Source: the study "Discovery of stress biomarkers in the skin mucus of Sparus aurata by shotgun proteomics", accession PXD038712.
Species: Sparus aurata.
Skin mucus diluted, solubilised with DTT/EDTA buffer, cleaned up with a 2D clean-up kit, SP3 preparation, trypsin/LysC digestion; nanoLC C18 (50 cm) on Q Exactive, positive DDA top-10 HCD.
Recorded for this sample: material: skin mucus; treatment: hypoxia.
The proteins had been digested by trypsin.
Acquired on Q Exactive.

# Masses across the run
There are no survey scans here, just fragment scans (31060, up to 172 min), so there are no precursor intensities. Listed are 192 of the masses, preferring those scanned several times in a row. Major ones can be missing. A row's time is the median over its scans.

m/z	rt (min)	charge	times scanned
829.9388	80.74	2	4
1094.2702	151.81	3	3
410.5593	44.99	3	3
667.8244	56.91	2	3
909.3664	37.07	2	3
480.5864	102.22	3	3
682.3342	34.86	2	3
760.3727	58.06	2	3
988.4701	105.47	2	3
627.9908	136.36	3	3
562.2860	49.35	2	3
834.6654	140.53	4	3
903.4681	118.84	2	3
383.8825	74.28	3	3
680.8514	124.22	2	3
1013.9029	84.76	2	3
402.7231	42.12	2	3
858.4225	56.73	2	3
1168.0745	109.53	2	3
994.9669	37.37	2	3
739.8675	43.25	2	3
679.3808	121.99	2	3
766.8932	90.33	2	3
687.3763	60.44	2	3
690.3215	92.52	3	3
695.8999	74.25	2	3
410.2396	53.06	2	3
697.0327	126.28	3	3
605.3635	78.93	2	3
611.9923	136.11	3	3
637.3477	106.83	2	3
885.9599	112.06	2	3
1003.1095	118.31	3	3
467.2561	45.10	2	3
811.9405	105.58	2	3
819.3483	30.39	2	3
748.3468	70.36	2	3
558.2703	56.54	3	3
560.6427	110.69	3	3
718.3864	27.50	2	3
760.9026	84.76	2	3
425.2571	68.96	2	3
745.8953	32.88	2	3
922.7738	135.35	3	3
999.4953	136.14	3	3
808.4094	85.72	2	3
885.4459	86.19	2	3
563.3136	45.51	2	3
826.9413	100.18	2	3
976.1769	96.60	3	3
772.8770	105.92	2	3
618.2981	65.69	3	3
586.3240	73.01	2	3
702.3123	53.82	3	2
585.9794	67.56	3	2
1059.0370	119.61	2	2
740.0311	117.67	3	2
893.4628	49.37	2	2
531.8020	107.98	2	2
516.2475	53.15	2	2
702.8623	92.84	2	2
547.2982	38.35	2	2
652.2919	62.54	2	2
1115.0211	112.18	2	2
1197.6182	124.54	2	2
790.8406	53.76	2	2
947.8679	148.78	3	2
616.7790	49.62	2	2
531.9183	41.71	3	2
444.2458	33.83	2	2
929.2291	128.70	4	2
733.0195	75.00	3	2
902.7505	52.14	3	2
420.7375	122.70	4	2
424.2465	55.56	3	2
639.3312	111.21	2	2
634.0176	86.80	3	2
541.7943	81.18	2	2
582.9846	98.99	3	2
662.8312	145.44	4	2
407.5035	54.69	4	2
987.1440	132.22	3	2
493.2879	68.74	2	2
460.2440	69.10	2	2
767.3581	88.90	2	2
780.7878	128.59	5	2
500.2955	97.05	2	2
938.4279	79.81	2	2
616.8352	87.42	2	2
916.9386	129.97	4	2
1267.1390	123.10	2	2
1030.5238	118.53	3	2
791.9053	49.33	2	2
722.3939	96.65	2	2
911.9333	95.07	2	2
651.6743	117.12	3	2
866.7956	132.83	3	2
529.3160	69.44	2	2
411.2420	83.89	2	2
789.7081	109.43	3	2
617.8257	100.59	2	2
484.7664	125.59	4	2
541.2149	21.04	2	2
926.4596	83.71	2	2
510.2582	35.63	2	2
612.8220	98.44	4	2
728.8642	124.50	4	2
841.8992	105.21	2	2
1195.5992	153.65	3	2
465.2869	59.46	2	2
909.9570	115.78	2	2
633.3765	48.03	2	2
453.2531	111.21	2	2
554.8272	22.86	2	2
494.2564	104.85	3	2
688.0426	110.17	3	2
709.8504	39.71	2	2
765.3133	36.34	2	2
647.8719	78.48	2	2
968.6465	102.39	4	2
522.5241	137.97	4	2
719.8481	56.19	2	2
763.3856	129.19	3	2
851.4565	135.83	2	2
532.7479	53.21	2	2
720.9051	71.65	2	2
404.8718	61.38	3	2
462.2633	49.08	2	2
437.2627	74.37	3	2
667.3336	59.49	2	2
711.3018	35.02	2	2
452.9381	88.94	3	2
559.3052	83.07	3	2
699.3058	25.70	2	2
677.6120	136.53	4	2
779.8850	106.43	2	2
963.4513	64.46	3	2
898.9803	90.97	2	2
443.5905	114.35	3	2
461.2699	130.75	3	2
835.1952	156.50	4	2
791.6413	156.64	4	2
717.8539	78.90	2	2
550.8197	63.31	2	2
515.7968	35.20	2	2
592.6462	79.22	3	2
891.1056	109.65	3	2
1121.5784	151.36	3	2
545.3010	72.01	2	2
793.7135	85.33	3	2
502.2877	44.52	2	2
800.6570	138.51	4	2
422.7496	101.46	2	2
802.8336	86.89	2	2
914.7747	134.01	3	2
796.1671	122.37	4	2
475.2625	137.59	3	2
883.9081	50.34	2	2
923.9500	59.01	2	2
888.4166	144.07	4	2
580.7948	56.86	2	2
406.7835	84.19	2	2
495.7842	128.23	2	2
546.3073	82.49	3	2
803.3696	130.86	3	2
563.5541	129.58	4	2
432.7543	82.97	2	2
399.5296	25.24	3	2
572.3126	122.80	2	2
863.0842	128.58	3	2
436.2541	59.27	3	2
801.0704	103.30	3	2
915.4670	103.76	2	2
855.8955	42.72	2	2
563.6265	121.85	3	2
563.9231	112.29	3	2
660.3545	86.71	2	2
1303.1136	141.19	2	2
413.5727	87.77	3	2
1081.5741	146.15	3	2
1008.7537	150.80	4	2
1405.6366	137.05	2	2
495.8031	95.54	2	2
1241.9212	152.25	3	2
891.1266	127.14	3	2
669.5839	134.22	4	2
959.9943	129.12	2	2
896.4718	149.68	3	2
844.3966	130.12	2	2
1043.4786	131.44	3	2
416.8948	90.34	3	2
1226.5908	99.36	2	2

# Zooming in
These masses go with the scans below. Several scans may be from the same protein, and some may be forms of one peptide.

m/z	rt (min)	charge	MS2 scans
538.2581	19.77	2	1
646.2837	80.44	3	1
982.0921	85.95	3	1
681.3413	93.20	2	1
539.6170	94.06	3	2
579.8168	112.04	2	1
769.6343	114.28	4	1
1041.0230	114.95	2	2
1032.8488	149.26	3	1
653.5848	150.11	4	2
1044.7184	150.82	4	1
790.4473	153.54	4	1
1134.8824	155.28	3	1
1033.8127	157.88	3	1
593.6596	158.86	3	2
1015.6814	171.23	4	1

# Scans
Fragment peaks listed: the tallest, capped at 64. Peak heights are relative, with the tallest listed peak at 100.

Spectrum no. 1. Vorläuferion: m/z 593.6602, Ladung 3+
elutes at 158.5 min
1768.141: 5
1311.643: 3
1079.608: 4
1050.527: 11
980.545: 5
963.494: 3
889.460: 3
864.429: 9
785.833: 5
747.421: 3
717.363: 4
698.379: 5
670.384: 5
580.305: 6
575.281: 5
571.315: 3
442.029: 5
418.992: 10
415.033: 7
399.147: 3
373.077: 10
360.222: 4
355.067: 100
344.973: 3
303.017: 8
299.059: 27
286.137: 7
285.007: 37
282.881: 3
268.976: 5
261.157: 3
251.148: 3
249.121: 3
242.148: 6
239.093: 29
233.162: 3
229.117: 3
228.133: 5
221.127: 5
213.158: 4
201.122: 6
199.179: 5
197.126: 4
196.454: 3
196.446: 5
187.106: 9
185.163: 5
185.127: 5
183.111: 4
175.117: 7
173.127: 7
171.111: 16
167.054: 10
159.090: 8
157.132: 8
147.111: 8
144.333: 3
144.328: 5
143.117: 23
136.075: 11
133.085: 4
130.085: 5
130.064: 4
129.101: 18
Fragment matches:
175.117 → y(1) +R
580.305 → y(4) +YEI
717.363 → y(5) +H
864.429 → y(6) +F
963.494 → y(7) +V
1050.527 → y(8) +S
1311.643 → y(10) +NF
171.111 → b(2) +LG
143.117 → a(2)
136.075 → Imm-Y
Rank 1: LGLALNFSVFHYEIR, probability 0.99
Protein: 14-3-3 domain-containing protein (ywhaq, A0A671YNB7)

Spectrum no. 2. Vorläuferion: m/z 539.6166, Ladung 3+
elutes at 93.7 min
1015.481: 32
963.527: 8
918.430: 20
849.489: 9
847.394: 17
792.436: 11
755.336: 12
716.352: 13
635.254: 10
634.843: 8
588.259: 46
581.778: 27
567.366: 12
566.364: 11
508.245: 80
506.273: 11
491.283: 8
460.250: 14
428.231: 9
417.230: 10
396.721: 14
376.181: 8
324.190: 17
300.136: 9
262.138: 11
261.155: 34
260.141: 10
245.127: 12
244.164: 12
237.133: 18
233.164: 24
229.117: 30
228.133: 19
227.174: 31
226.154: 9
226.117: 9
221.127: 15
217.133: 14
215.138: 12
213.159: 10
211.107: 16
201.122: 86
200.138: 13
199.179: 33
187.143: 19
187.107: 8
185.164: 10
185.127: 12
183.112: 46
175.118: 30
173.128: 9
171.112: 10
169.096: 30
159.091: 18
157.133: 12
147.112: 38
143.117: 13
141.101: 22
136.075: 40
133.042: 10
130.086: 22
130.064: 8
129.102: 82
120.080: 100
Fragment matches:
147.112 → y(1) +K
261.155 → y(2) +N
376.181 → y(3) +D
588.259 → y(5) +PD
716.352 → y(6) +K
847.394 → y(7) +M
918.430 → y(8) +A
1015.481 → y(9) +P
508.245 → y(9)^2
581.778 → y(10)^2 +F
229.117 → b(2) +EV
129.102 → y(1)-18
130.086 → y(1)-17
211.107 → b(2)-18
324.190 → b(3)-18
201.122 → a(2)
141.101 → internal PA-28
169.096 → internal PA
185.164 → internal VL-28
199.179 → internal LL-28
213.159 → internal VL
217.133 → internal FP-28
226.154 → internal KP
227.174 → internal LL
245.127 → internal FP
260.141 → internal MK
300.136 → internal PAM
428.231 → internal PAMK
120.080 → Imm-F
Rank 1: EVLLFPAMKPDDNK, probability 0.99
Protein: Lysine--tRNA ligase (KARS1, A0A671XL88)

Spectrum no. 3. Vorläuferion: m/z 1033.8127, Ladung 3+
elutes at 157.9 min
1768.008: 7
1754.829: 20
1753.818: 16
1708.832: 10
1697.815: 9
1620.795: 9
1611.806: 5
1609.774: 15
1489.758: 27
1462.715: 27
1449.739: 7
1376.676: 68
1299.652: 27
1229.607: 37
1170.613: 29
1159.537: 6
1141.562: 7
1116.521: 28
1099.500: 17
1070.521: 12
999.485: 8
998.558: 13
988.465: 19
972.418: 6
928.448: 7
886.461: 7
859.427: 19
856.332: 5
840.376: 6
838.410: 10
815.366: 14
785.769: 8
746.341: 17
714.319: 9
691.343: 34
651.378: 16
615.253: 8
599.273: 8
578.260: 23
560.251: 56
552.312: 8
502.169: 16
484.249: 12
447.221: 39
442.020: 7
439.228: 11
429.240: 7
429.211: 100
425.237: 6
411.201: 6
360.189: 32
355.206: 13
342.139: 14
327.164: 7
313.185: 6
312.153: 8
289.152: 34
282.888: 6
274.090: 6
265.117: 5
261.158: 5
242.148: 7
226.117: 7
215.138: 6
Fragment matches:
342.139 → y(3) +HGE
502.169 → y(4) +C[Carbamidomethyl]
615.253 → y(5) +I
714.319 → y(6) +V
815.366 → y(7) +T
928.448 → y(8) +L
999.485 → y(9) +A
1070.521 → y(10) +A
1141.562 → y(11) +A
972.418 → b(10)
856.332 → b(9)-17
Rank 1: SLDNDGDGVVSFEEFVTFAAALTVIC[Carbamidomethyl]HGE, probability 0.90
Protein: Protein S100-G-like (LOC115566665, A0A671W8K6)

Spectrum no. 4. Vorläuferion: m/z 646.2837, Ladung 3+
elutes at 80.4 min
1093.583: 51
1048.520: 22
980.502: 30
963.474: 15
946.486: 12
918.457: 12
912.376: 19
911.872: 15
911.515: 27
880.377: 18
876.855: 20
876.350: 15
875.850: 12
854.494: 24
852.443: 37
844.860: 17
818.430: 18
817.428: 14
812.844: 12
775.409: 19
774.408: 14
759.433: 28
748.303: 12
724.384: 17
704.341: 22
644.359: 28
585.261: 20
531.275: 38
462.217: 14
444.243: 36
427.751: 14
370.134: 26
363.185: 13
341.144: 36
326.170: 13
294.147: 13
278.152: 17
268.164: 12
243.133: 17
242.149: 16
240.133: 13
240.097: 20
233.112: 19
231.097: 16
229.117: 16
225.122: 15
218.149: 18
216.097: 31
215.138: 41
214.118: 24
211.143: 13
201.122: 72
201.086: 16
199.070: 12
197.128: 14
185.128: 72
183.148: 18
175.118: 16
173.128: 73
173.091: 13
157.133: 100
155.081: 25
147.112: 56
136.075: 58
Fragment matches:
147.112 → y(1) +K
294.147 → y(2) +M[Oxidation]
585.261 → y(5) +AGY
748.303 → y(12)^2
876.855 → y(14)^2 +EQ
912.376 → y(15)^2 +A
185.128 → b(2) +LA
844.860 → y(14)-64^2
880.377 → y(15)-64^2
157.133 → a(2)
136.075 → Imm-Y
Rank 1: LAEQAERYEDM[Oxidation]AGYM[Oxidation]K, probability 0.90
Protein: 14-3-3 domain-containing protein (ywhaq, A0A671YNB7)

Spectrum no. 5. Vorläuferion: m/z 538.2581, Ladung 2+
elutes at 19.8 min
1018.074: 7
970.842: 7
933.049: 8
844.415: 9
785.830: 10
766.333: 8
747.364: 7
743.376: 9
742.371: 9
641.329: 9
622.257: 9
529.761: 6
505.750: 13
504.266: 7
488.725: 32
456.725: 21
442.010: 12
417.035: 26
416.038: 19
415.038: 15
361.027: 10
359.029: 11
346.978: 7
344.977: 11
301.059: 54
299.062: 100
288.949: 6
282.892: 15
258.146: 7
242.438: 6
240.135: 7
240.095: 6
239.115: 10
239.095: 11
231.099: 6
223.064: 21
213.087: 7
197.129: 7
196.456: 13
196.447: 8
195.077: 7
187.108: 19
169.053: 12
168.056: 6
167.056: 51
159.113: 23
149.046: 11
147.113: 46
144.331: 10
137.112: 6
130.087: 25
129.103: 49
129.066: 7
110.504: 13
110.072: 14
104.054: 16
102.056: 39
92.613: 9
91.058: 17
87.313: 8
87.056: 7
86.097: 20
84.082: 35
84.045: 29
Fragment matches:
147.113 → y(1) +K
504.266 → y(4) +DLE
641.329 → y(5) +H
742.371 → y(6) +T
488.725 → y(8)^2 +SM[Oxidation]
187.108 → b(2) +VS
129.103 → y(1)-18
130.087 → y(1)-17
258.146 → y(2)-18
456.725 → y(8)-64^2
159.113 → a(2)
84.045 → Imm-E-18
84.082 → Imm-K-17
86.097 → Imm-L/I
102.056 → Imm-E
104.054 → Imm-M
110.072 → Imm-H
Rank 1: VSM[Oxidation]THDLEK, probability 0.99
Protein: Lysine--tRNA ligase (KARS1, A0A671XL88)

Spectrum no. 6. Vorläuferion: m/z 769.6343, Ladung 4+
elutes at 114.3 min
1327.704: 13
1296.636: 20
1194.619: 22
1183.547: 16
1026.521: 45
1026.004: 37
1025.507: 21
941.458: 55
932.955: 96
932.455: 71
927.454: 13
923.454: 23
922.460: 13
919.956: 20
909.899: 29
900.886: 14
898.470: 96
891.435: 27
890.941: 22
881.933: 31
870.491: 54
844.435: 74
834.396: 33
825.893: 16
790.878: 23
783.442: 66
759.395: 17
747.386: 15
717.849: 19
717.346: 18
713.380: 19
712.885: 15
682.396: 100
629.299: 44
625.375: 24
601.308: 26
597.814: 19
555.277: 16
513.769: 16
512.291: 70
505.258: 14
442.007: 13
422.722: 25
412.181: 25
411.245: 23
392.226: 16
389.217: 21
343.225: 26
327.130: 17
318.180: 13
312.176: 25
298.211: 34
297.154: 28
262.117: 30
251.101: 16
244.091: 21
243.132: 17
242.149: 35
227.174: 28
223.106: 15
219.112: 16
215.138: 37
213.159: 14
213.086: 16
Fragment matches:
312.176 → y(2) +HR
411.245 → y(3) +V
512.291 → y(4) +T
625.375 → y(5) +L
682.396 → y(6) +G
783.442 → y(7) +T
392.226 → y(7)^2
898.470 → y(8) +D
1026.521 → y(9) +Q
513.769 → y(9)^2
1194.619 → y(11) +PA
597.814 → y(11)^2
251.101 → b(2) +YS
629.299 → b(6)
1183.547 → b(11)
1296.636 → b(12) +L
717.346 → b(13)^2 +H
790.878 → b(14)^2 +F
834.396 → b(15)^2 +S
890.941 → b(16)^2 +L
1025.507 → b(19)^2 +TPA
505.258 → y(9)-17^2
881.933 → b(16)-18^2
932.455 → b(17)-18^2
932.955 → b(17)-17^2
223.106 → a(2)
601.308 → a(6)
215.138 → internal LT
242.149 → internal QL
244.091 → internal QD
297.154 → internal PAQ
412.181 → internal PAQD
717.849 → b(13)^2 13C
891.435 → b(16)^2 13C
1026.004 → b(19)^2 13C
Rank 1: YSLAGHPSQNQLHFSLTPAQDTGLTVHR, probability 0.90
Protein: VIT domain-containing protein (LOC115566878, A0A671W195)

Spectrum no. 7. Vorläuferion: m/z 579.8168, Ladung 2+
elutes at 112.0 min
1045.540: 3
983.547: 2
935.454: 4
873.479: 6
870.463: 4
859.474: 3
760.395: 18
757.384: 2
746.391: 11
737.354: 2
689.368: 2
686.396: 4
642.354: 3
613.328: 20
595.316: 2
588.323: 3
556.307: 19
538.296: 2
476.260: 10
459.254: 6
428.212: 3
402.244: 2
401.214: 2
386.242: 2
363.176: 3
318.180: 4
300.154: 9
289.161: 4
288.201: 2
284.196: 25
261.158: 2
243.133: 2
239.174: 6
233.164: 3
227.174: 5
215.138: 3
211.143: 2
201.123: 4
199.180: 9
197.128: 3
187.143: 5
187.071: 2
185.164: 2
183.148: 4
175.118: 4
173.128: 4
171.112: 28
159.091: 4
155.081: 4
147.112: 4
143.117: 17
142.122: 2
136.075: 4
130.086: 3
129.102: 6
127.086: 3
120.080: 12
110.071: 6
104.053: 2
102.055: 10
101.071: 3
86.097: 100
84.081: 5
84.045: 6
Fragment matches:
175.118 → y(1) +R
289.161 → y(3) +GG
402.244 → y(4) +L
588.323 → y(5) +W
689.368 → y(6) +T
746.391 → y(7) +G
859.474 → y(8) +L
1045.540 → y(10) +GE
171.112 → b(2) +LG
300.154 → b(3) +E
757.384 → b(7)
870.463 → b(8) +L
143.117 → a(2)
187.071 → internal GE
215.138 → internal EL-28
243.133 → internal EL
401.214 → internal TWL
84.045 → Imm-E-18
86.097 → Imm-L/I
102.055 → Imm-E
159.091 → Imm-W
Rank 1: LGELGTWLGGR, probability 0.99
Protein: ATP synthase subunit f (ATP5J2, A0A0F6MX12)
Probable second peptide in the scan: GILLFGPPGTGK (2+, m/z 578.84): y(1) 147.112, b(3) 284.196, y(5) 459.254, y(6) 556.307, y(7) 613.328, y(8) 760.395, y(9) 873.479

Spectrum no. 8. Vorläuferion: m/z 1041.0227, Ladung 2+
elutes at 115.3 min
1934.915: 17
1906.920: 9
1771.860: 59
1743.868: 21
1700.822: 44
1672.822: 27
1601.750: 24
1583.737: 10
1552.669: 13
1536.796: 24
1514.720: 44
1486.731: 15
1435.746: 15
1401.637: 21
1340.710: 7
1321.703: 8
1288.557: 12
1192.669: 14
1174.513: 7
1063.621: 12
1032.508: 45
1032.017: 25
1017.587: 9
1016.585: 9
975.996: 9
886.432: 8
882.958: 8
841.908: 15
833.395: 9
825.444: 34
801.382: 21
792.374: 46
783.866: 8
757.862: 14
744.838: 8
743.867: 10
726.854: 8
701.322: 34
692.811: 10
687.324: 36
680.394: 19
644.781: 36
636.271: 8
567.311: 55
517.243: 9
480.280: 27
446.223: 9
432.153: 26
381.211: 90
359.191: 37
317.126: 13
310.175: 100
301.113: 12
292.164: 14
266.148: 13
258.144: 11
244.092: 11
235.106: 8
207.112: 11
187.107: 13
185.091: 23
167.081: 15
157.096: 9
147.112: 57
Fragment matches:
147.112 → y(1) +K
310.175 → y(2) +Y
381.211 → y(3) +A
480.280 → y(4) +V
567.311 → y(5) +S
680.394 → y(6) +L
1063.621 → y(9) +RNL
1192.669 → y(10) +E
1321.703 → y(11) +E
1435.746 → y(12) +N
1536.796 → y(13) +T
825.444 → y(14)^2 +L
882.958 → y(15)^2 +D
317.126 → b(3) +MGQ
432.153 → b(4) +D
1174.513 → b(10)
1288.557 → b(11) +N
644.781 → b(11)^2
1401.637 → b(12) +L
701.322 → b(12)^2
1514.720 → b(13) +L
757.862 → b(13)^2
1601.750 → b(14) +S
801.382 → b(14)^2
1700.822 → b(15) +V
1771.860 → b(16) +A
886.432 → b(16)^2
1934.915 → b(17) +Y
292.164 → y(2)-18
636.271 → b(11)-17^2
692.811 → b(12)-17^2
1583.737 → b(14)-18
792.374 → b(14)-18^2
841.908 → b(15)-18^2
1486.731 → a(13)
1672.822 → a(15)
1743.868 → a(16)
1906.920 → a(17)
1032.017 → parent-18^2
1032.508 → parent-17^2
187.107 → internal SV
207.112 → internal AY-28
235.106 → internal AY
244.092 → internal QD
258.144 → internal SVA
301.113 → internal GQD
Rank 1: MGQDLTNEERNLLSVAYK, probability 0.99
Protein: 14-3-3 domain-containing protein (ywhaq, A0A671YNB7)

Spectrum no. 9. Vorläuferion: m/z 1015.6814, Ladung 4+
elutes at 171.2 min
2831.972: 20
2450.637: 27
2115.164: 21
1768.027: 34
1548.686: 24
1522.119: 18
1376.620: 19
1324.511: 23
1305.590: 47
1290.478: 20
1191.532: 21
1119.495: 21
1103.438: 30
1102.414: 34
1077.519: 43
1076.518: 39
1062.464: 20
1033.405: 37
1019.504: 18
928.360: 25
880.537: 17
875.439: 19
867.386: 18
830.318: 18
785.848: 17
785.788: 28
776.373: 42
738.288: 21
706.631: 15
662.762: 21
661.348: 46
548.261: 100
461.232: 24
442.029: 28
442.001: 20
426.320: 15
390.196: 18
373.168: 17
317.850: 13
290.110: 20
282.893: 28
Fragment matches: no ion series assigned
Rank 1: unidentified

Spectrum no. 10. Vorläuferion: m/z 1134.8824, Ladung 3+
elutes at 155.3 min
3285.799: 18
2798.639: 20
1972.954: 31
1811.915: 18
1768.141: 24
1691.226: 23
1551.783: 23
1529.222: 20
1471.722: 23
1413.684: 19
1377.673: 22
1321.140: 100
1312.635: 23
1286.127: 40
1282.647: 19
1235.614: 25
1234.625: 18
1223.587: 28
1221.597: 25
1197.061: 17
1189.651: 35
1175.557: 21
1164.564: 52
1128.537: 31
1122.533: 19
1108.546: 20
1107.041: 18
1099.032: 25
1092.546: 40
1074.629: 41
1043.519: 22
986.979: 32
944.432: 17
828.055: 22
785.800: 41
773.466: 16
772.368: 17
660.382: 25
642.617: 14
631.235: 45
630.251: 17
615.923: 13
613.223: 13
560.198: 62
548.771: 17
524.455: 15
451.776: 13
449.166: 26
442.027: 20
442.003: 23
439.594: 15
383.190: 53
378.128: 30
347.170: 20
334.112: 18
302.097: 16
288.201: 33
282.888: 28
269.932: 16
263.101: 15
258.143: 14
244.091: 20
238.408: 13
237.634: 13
Fragment matches:
288.201 → y(2) +LR
660.382 → y(5) +MQL
773.466 → y(6) +I
1074.629 → y(9) +STL
1189.651 → y(10) +D
1811.915 → y(15)
1107.041 → y(18)^2 +QLC[Carbamidomethyl]
1164.564 → y(19)^2 +D
1321.140 → y(22)^2 +AEL
1377.673 → y(23)^2 +I
347.170 → b(3) +QAF
1312.635 → y(22)-17^2
560.198 → b(5)-17
630.251 → b(6)-18
631.235 → b(6)-17
1128.537 → parent-18^3
302.097 → internal DDA
378.128 → internal FDD
449.166 → internal AFDD
Rank 1: QAFDDAIAELDQLC[Carbamidomethyl]EDSYKDSTLIMQLLR as its M+1 isotope, probability 0.90
Protein: 14-3-3 domain-containing protein (ywhaq, A0A671YNB7)

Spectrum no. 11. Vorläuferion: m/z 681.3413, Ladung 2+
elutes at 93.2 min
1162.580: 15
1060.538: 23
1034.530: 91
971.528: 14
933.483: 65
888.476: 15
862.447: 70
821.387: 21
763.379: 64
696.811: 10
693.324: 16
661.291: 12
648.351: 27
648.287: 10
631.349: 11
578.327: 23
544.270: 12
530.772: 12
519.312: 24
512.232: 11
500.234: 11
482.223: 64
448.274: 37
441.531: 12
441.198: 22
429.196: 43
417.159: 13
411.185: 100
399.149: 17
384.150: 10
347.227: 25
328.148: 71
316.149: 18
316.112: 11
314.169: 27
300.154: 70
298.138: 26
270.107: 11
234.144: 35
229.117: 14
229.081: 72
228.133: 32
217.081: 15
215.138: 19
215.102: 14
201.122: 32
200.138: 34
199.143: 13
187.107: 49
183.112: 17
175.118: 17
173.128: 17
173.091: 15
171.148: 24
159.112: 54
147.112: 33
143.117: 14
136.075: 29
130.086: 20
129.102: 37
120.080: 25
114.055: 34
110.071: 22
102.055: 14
Fragment matches:
147.112 → y(1) +K
234.144 → y(2) +S
347.227 → y(3) +L
448.274 → y(4) +T
519.312 → y(5) +A
648.351 → y(6) +E
763.379 → y(7) +D
862.447 → y(8) +V
933.483 → y(9) +A
1034.530 → y(10) +T
114.055 → b(1) +[Acetyl]-A
229.081 → b(2) +D
328.148 → b(3) +V
429.196 → b(4) +T
500.234 → b(5) +A
129.102 → y(1)-18
130.086 → y(1)-17
411.185 → b(4)-18
482.223 → b(5)-18
300.154 → a(3)
173.091 → internal TA
173.128 → internal VT-28
183.112 → internal VT-18
187.107 → internal DV-28
201.122 → internal VT
215.102 → internal DV
215.138 → internal TL
298.138 → internal DVT-18
316.112 → internal DEA
316.149 → internal DVT
417.159 → internal DEAT
102.055 → Imm-E
Rank 1: [Acetyl]-ADVTAVDEATLSK, probability 0.99
Protein: Lysine--tRNA ligase (KARS1, A0A671XL88)

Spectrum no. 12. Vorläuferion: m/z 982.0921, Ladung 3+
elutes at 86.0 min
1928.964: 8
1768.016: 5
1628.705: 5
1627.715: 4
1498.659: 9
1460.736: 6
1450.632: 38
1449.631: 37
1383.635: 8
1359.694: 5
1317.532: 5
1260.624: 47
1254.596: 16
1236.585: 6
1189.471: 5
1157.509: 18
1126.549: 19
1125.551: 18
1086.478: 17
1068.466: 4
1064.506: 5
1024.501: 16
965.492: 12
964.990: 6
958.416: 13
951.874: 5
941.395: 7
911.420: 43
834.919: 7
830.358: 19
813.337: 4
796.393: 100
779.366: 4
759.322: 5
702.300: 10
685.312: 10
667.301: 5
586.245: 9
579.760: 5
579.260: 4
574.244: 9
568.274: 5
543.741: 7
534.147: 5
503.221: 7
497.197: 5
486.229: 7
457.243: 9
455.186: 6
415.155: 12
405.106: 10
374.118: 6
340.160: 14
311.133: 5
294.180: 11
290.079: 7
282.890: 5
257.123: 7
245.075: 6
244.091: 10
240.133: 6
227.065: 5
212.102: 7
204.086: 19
Fragment matches:
294.180 → y(2) +FK
457.243 → y(3) +Y
796.393 → y(6) +PNQ
911.420 → y(7) +D
1024.501 → y(8) +L
1125.551 → y(9) +T
1254.596 → y(10) +E
1383.635 → y(11) +E
1498.659 → y(12) +D
1627.715 → y(13) +E
574.244 → b(5)
702.300 → b(6) +Q
759.322 → b(7) +G
830.358 → b(8) +A
958.416 → b(9) +Q
1086.478 → b(10) +Q
543.741 → b(10)^2
1157.509 → b(11) +A
579.260 → b(11)^2
1317.532 → b(12) +C[Carbamidomethyl]
568.274 → y(4)-17
779.366 → y(6)-17
1236.585 → y(10)-18
240.133 → b(2)-18
813.337 → b(8)-17
941.395 → b(9)-17
1068.466 → b(10)-18
951.874 → b(17)-18^2
212.102 → internal PN
227.065 → internal ED-18
244.091 → internal DQ
245.075 → internal ED
257.123 → internal QQ
290.079 → internal C[Carbamidomethyl]E
340.160 → internal PNQ
374.118 → internal EDE
405.106 → internal C[Carbamidomethyl]ED
415.155 → internal NDQG
455.186 → internal DPNQ
503.221 → internal PNQY
534.147 → internal C[Carbamidomethyl]EDE
579.760 → b(11)^2 13C
1126.549 → y(9) 13C
1628.705 → y(13) 13C
Rank 1: KESNDQGAQQAC[Carbamidomethyl]EDEETLDPNQYFK, probability 0.99
Protein: Lysine--tRNA ligase (KARS1, A0A671XL88)
Probable second peptide in the scan: GDSTAATVPVSASLDDSELK (2+, m/z 981.98): y(10) 1064.506, y(12) 1260.624, y(13) 1359.694, y(14) 1460.736

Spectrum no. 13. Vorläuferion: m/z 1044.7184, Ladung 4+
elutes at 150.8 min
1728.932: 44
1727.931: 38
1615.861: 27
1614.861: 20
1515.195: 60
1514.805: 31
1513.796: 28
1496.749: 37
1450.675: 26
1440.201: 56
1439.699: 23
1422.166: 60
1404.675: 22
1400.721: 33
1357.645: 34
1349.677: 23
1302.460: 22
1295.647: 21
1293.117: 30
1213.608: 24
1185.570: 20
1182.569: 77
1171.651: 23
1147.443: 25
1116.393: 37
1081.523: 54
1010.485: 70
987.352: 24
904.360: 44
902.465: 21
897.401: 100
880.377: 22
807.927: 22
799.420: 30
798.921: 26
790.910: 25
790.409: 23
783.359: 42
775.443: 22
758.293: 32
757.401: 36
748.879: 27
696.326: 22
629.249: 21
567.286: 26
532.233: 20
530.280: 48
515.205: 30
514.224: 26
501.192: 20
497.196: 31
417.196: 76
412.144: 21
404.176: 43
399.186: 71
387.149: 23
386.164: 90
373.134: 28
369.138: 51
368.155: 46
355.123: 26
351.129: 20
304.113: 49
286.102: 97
Fragment matches:
404.176 → y(3) +QEQ
532.233 → y(4) +Q
904.360 → y(8)
1147.443 → y(11) +GGE
304.113 → b(3) +DST
417.196 → b(4) +L
530.280 → b(5) +I
902.465 → b(8) +MQL
1171.651 → b(10) +LR
1400.721 → b(12) +DN
1513.796 → b(13) +L
757.401 → b(13)^2
807.927 → b(14)^2 +T
1727.931 → b(15) +L
1293.117 → b(22)^2
1357.645 → b(23)^2 +E
1422.166 → b(24)^2 +E
1450.675 → b(25)^2 +G
1515.195 → b(26)^2 +E
386.164 → y(3)-18
387.149 → y(3)-17
514.224 → y(4)-18
515.205 → y(4)-17
286.102 → b(3)-18
399.186 → b(4)-18
798.921 → b(14)-18^2
799.420 → b(14)-17^2
373.134 → internal EGEG
1514.805 → b(13) 13C
1728.932 → b(15) 13C
Rank 1: DSTLIMQLLRDNLTLWTSDHAC[Carbamidomethyl]EEGEGGEGGEEQQEQ, probability 0.90
Protein: 14-3-3 domain-containing protein (ywhaq, A0A671YNB7)
Probable second peptide in the scan: AALPSHVVTMLDNFPTNLHPMSQFSAAITALNSESSFAR (4+, m/z 1044.02): y(5) 567.286, y(6) 696.326, b(8) 775.443, y(7) 783.359, y(8) 897.401, y(9) 1010.485, y(10) 1081.523, y(11) 1182.569, y(12) 1295.647, b(13) 1349.677, b(14) 1496.749

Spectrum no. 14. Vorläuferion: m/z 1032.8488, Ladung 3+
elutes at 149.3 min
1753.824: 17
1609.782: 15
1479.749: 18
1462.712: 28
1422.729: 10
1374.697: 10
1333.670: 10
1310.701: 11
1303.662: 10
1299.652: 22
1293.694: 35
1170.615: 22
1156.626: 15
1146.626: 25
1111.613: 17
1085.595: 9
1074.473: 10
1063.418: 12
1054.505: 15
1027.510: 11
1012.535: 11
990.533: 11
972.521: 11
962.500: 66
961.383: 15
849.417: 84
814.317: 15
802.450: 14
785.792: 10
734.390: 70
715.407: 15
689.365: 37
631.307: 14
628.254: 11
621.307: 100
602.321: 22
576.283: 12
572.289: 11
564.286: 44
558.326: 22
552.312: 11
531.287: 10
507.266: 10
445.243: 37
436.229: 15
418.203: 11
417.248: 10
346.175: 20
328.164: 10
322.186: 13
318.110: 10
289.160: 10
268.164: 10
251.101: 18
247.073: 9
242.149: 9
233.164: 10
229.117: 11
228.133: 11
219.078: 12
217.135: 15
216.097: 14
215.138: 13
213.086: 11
Fragment matches:
322.186 → y(2) +FR
436.229 → y(3) +N
507.266 → y(4) +A
564.286 → y(5) +G
621.307 → y(6) +G
734.390 → y(7) +L
849.417 → y(8) +D
962.500 → y(9) +L
1146.626 → y(11) +LA
1293.694 → y(12) +F
1422.729 → y(13) +E
1479.749 → y(14) +G
689.365 → b(6)
802.450 → b(7) +L
990.533 → b(9) +ST
572.289 → b(5)-18
972.521 → b(9)-18
217.135 → a(2)
213.086 → internal PD
228.133 → internal LGG
229.117 → internal LD
328.164 → internal PTF-18
346.175 → internal PTF
445.243 → internal PTFV
558.326 → internal PTFVL
628.254 → internal PDGTEQ
Rank 1: MLPTFVLSTPDGTEQGEFLALDLGGANFR, probability 0.98
Protein: Hexokinase-2 (hk2, A0A671Y8X4)

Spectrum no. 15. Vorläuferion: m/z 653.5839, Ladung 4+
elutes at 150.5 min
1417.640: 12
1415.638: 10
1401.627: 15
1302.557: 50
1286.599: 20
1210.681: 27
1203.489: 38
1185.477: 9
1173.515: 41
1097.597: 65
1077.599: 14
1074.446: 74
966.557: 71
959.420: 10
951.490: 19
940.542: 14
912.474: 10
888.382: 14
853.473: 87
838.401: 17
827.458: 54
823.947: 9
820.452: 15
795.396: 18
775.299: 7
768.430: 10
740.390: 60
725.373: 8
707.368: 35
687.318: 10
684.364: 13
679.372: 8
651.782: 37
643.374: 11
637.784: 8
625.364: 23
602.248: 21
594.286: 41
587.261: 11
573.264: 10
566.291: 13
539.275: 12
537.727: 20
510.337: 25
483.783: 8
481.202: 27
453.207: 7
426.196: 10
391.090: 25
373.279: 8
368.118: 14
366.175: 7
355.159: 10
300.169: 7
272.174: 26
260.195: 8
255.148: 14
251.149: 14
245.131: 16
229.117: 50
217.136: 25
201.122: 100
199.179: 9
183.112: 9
Fragment matches:
260.195 → y(2) +IK
373.279 → y(3) +L
510.337 → y(4) +H
625.364 → y(5) +D
740.390 → y(6) +D
853.473 → y(7) +L
966.557 → y(8) +L
483.783 → y(8)^2
1097.597 → y(9) +M
1210.681 → y(10) +L
229.117 → b(2) +VE
684.364 → b(6)
912.474 → b(8) +DI
1302.557 → b(11) +C[Carbamidomethyl]DD
651.782 → b(11)^2
1401.627 → b(12) +V
201.122 → a(2)
217.136 → internal LM-28
245.131 → internal LM
251.149 → internal HL
366.175 → internal DHL
368.118 → internal DDH
391.090 → internal C[Carbamidomethyl]DD
481.202 → internal LDDH
Rank 1: VEGELRDIC[Carbamidomethyl]DDVLMLLDDHLIK, probability 0.99
Protein: 14-3-3 domain-containing protein (ywhaq, A0A671YNB7)

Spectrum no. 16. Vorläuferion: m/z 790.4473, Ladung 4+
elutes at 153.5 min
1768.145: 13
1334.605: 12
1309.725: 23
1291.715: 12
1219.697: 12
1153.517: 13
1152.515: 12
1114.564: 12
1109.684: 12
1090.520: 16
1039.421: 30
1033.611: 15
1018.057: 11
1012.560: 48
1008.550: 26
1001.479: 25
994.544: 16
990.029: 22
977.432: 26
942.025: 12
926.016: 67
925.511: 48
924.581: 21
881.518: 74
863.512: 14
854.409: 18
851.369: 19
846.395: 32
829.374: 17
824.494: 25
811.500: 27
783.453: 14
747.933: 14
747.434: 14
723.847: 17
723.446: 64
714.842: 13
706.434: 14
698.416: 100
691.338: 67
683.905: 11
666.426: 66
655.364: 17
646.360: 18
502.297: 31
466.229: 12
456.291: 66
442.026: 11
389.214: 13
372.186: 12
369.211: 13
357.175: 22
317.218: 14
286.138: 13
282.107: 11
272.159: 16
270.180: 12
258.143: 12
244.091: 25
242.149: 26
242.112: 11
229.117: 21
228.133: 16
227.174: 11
Fragment matches:
456.291 → y(4)
666.426 → y(6) +PI
723.446 → y(7) +G
824.494 → y(8) +T
881.518 → y(9) +G
1012.560 → y(10) +M
1309.725 → y(13) +PSI
655.364 → y(13)^2
747.434 → b(14)^2
925.511 → b(18)^2
863.512 → y(9)-18
994.544 → y(10)-18
1291.715 → y(13)-18
646.360 → y(13)-18^2
1008.550 → b(20)-18^2
242.149 → internal AGL
272.159 → internal LAS
286.138 → internal GLD
357.175 → internal AGLD
369.211 → internal PLAS
747.933 → b(14)^2 13C
926.016 → b(18)^2 13C
Rank 1: RGVKPLASIVSWAQAGLDPSIMGTGPIPAIR, probability 0.90
Protein: Acetyl-CoA acetyltransferase 2 (ACAT2, A0A671V261)

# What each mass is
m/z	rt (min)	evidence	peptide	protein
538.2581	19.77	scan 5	VSM[Oxidation]THDLEK	KARS1
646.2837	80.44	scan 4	LAEQAERYEDM[Oxidation]AGYM[Oxidation]K	ywhaq
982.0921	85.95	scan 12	KESNDQGAQQAC[Carbamidomethyl]EDEETLDPNQYFK	KARS1
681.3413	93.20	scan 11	[Acetyl]-ADVTAVDEATLSK	KARS1
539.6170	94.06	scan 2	EVLLFPAMKPDDNK	KARS1
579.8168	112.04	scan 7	LGELGTWLGGR	ATP5J2
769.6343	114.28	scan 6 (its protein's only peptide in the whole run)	YSLAGHPSQNQLHFSLTPAQDTGLTVHR	VIT domain-containing protein (A0A671W195) (rests on one peptide)
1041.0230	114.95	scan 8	MGQDLTNEERNLLSVAYK	ywhaq
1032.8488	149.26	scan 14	MLPTFVLSTPDGTEQGEFLALDLGGANFR	hk2
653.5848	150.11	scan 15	VEGELRDIC[Carbamidomethyl]DDVLMLLDDHLIK	ywhaq
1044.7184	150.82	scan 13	DSTLIMQLLRDNLTLWTSDHAC[Carbamidomethyl]EEGEGGEGGEEQQEQ	ywhaq
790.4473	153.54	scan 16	RGVKPLASIVSWAQAGLDPSIMGTGPIPAIR	ACAT2
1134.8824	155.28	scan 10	QAFDDAIAELDQLC[Carbamidomethyl]EDSYKDSTLIMQLLR as its M+1 isotope	ywhaq
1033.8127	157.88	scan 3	SLDNDGDGVVSFEEFVTFAAALTVIC[Carbamidomethyl]HGE	Protein S100-G-like (A0A671W8K6)
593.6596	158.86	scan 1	LGLALNFSVFHYEIR	ywhaq
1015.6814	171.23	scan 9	unlabelled	-

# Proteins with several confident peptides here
- Scans 1, 4, 8, 10, 13 and 15: 6 peptides of 14-3-3 domain-containing protein (ywhaq, A0A671YNB7). These scans cover residues 13-28, 33-50, 99-120, 186-200 and 212-267 of its 267 residues.
- Scans 2, 5, 11 and 12: 4 peptides of Lysine--tRNA ligase (KARS1, A0A671XL88). These scans cover residues 2-14, 42-66, 382-390 and 554-567 of its 577 residues.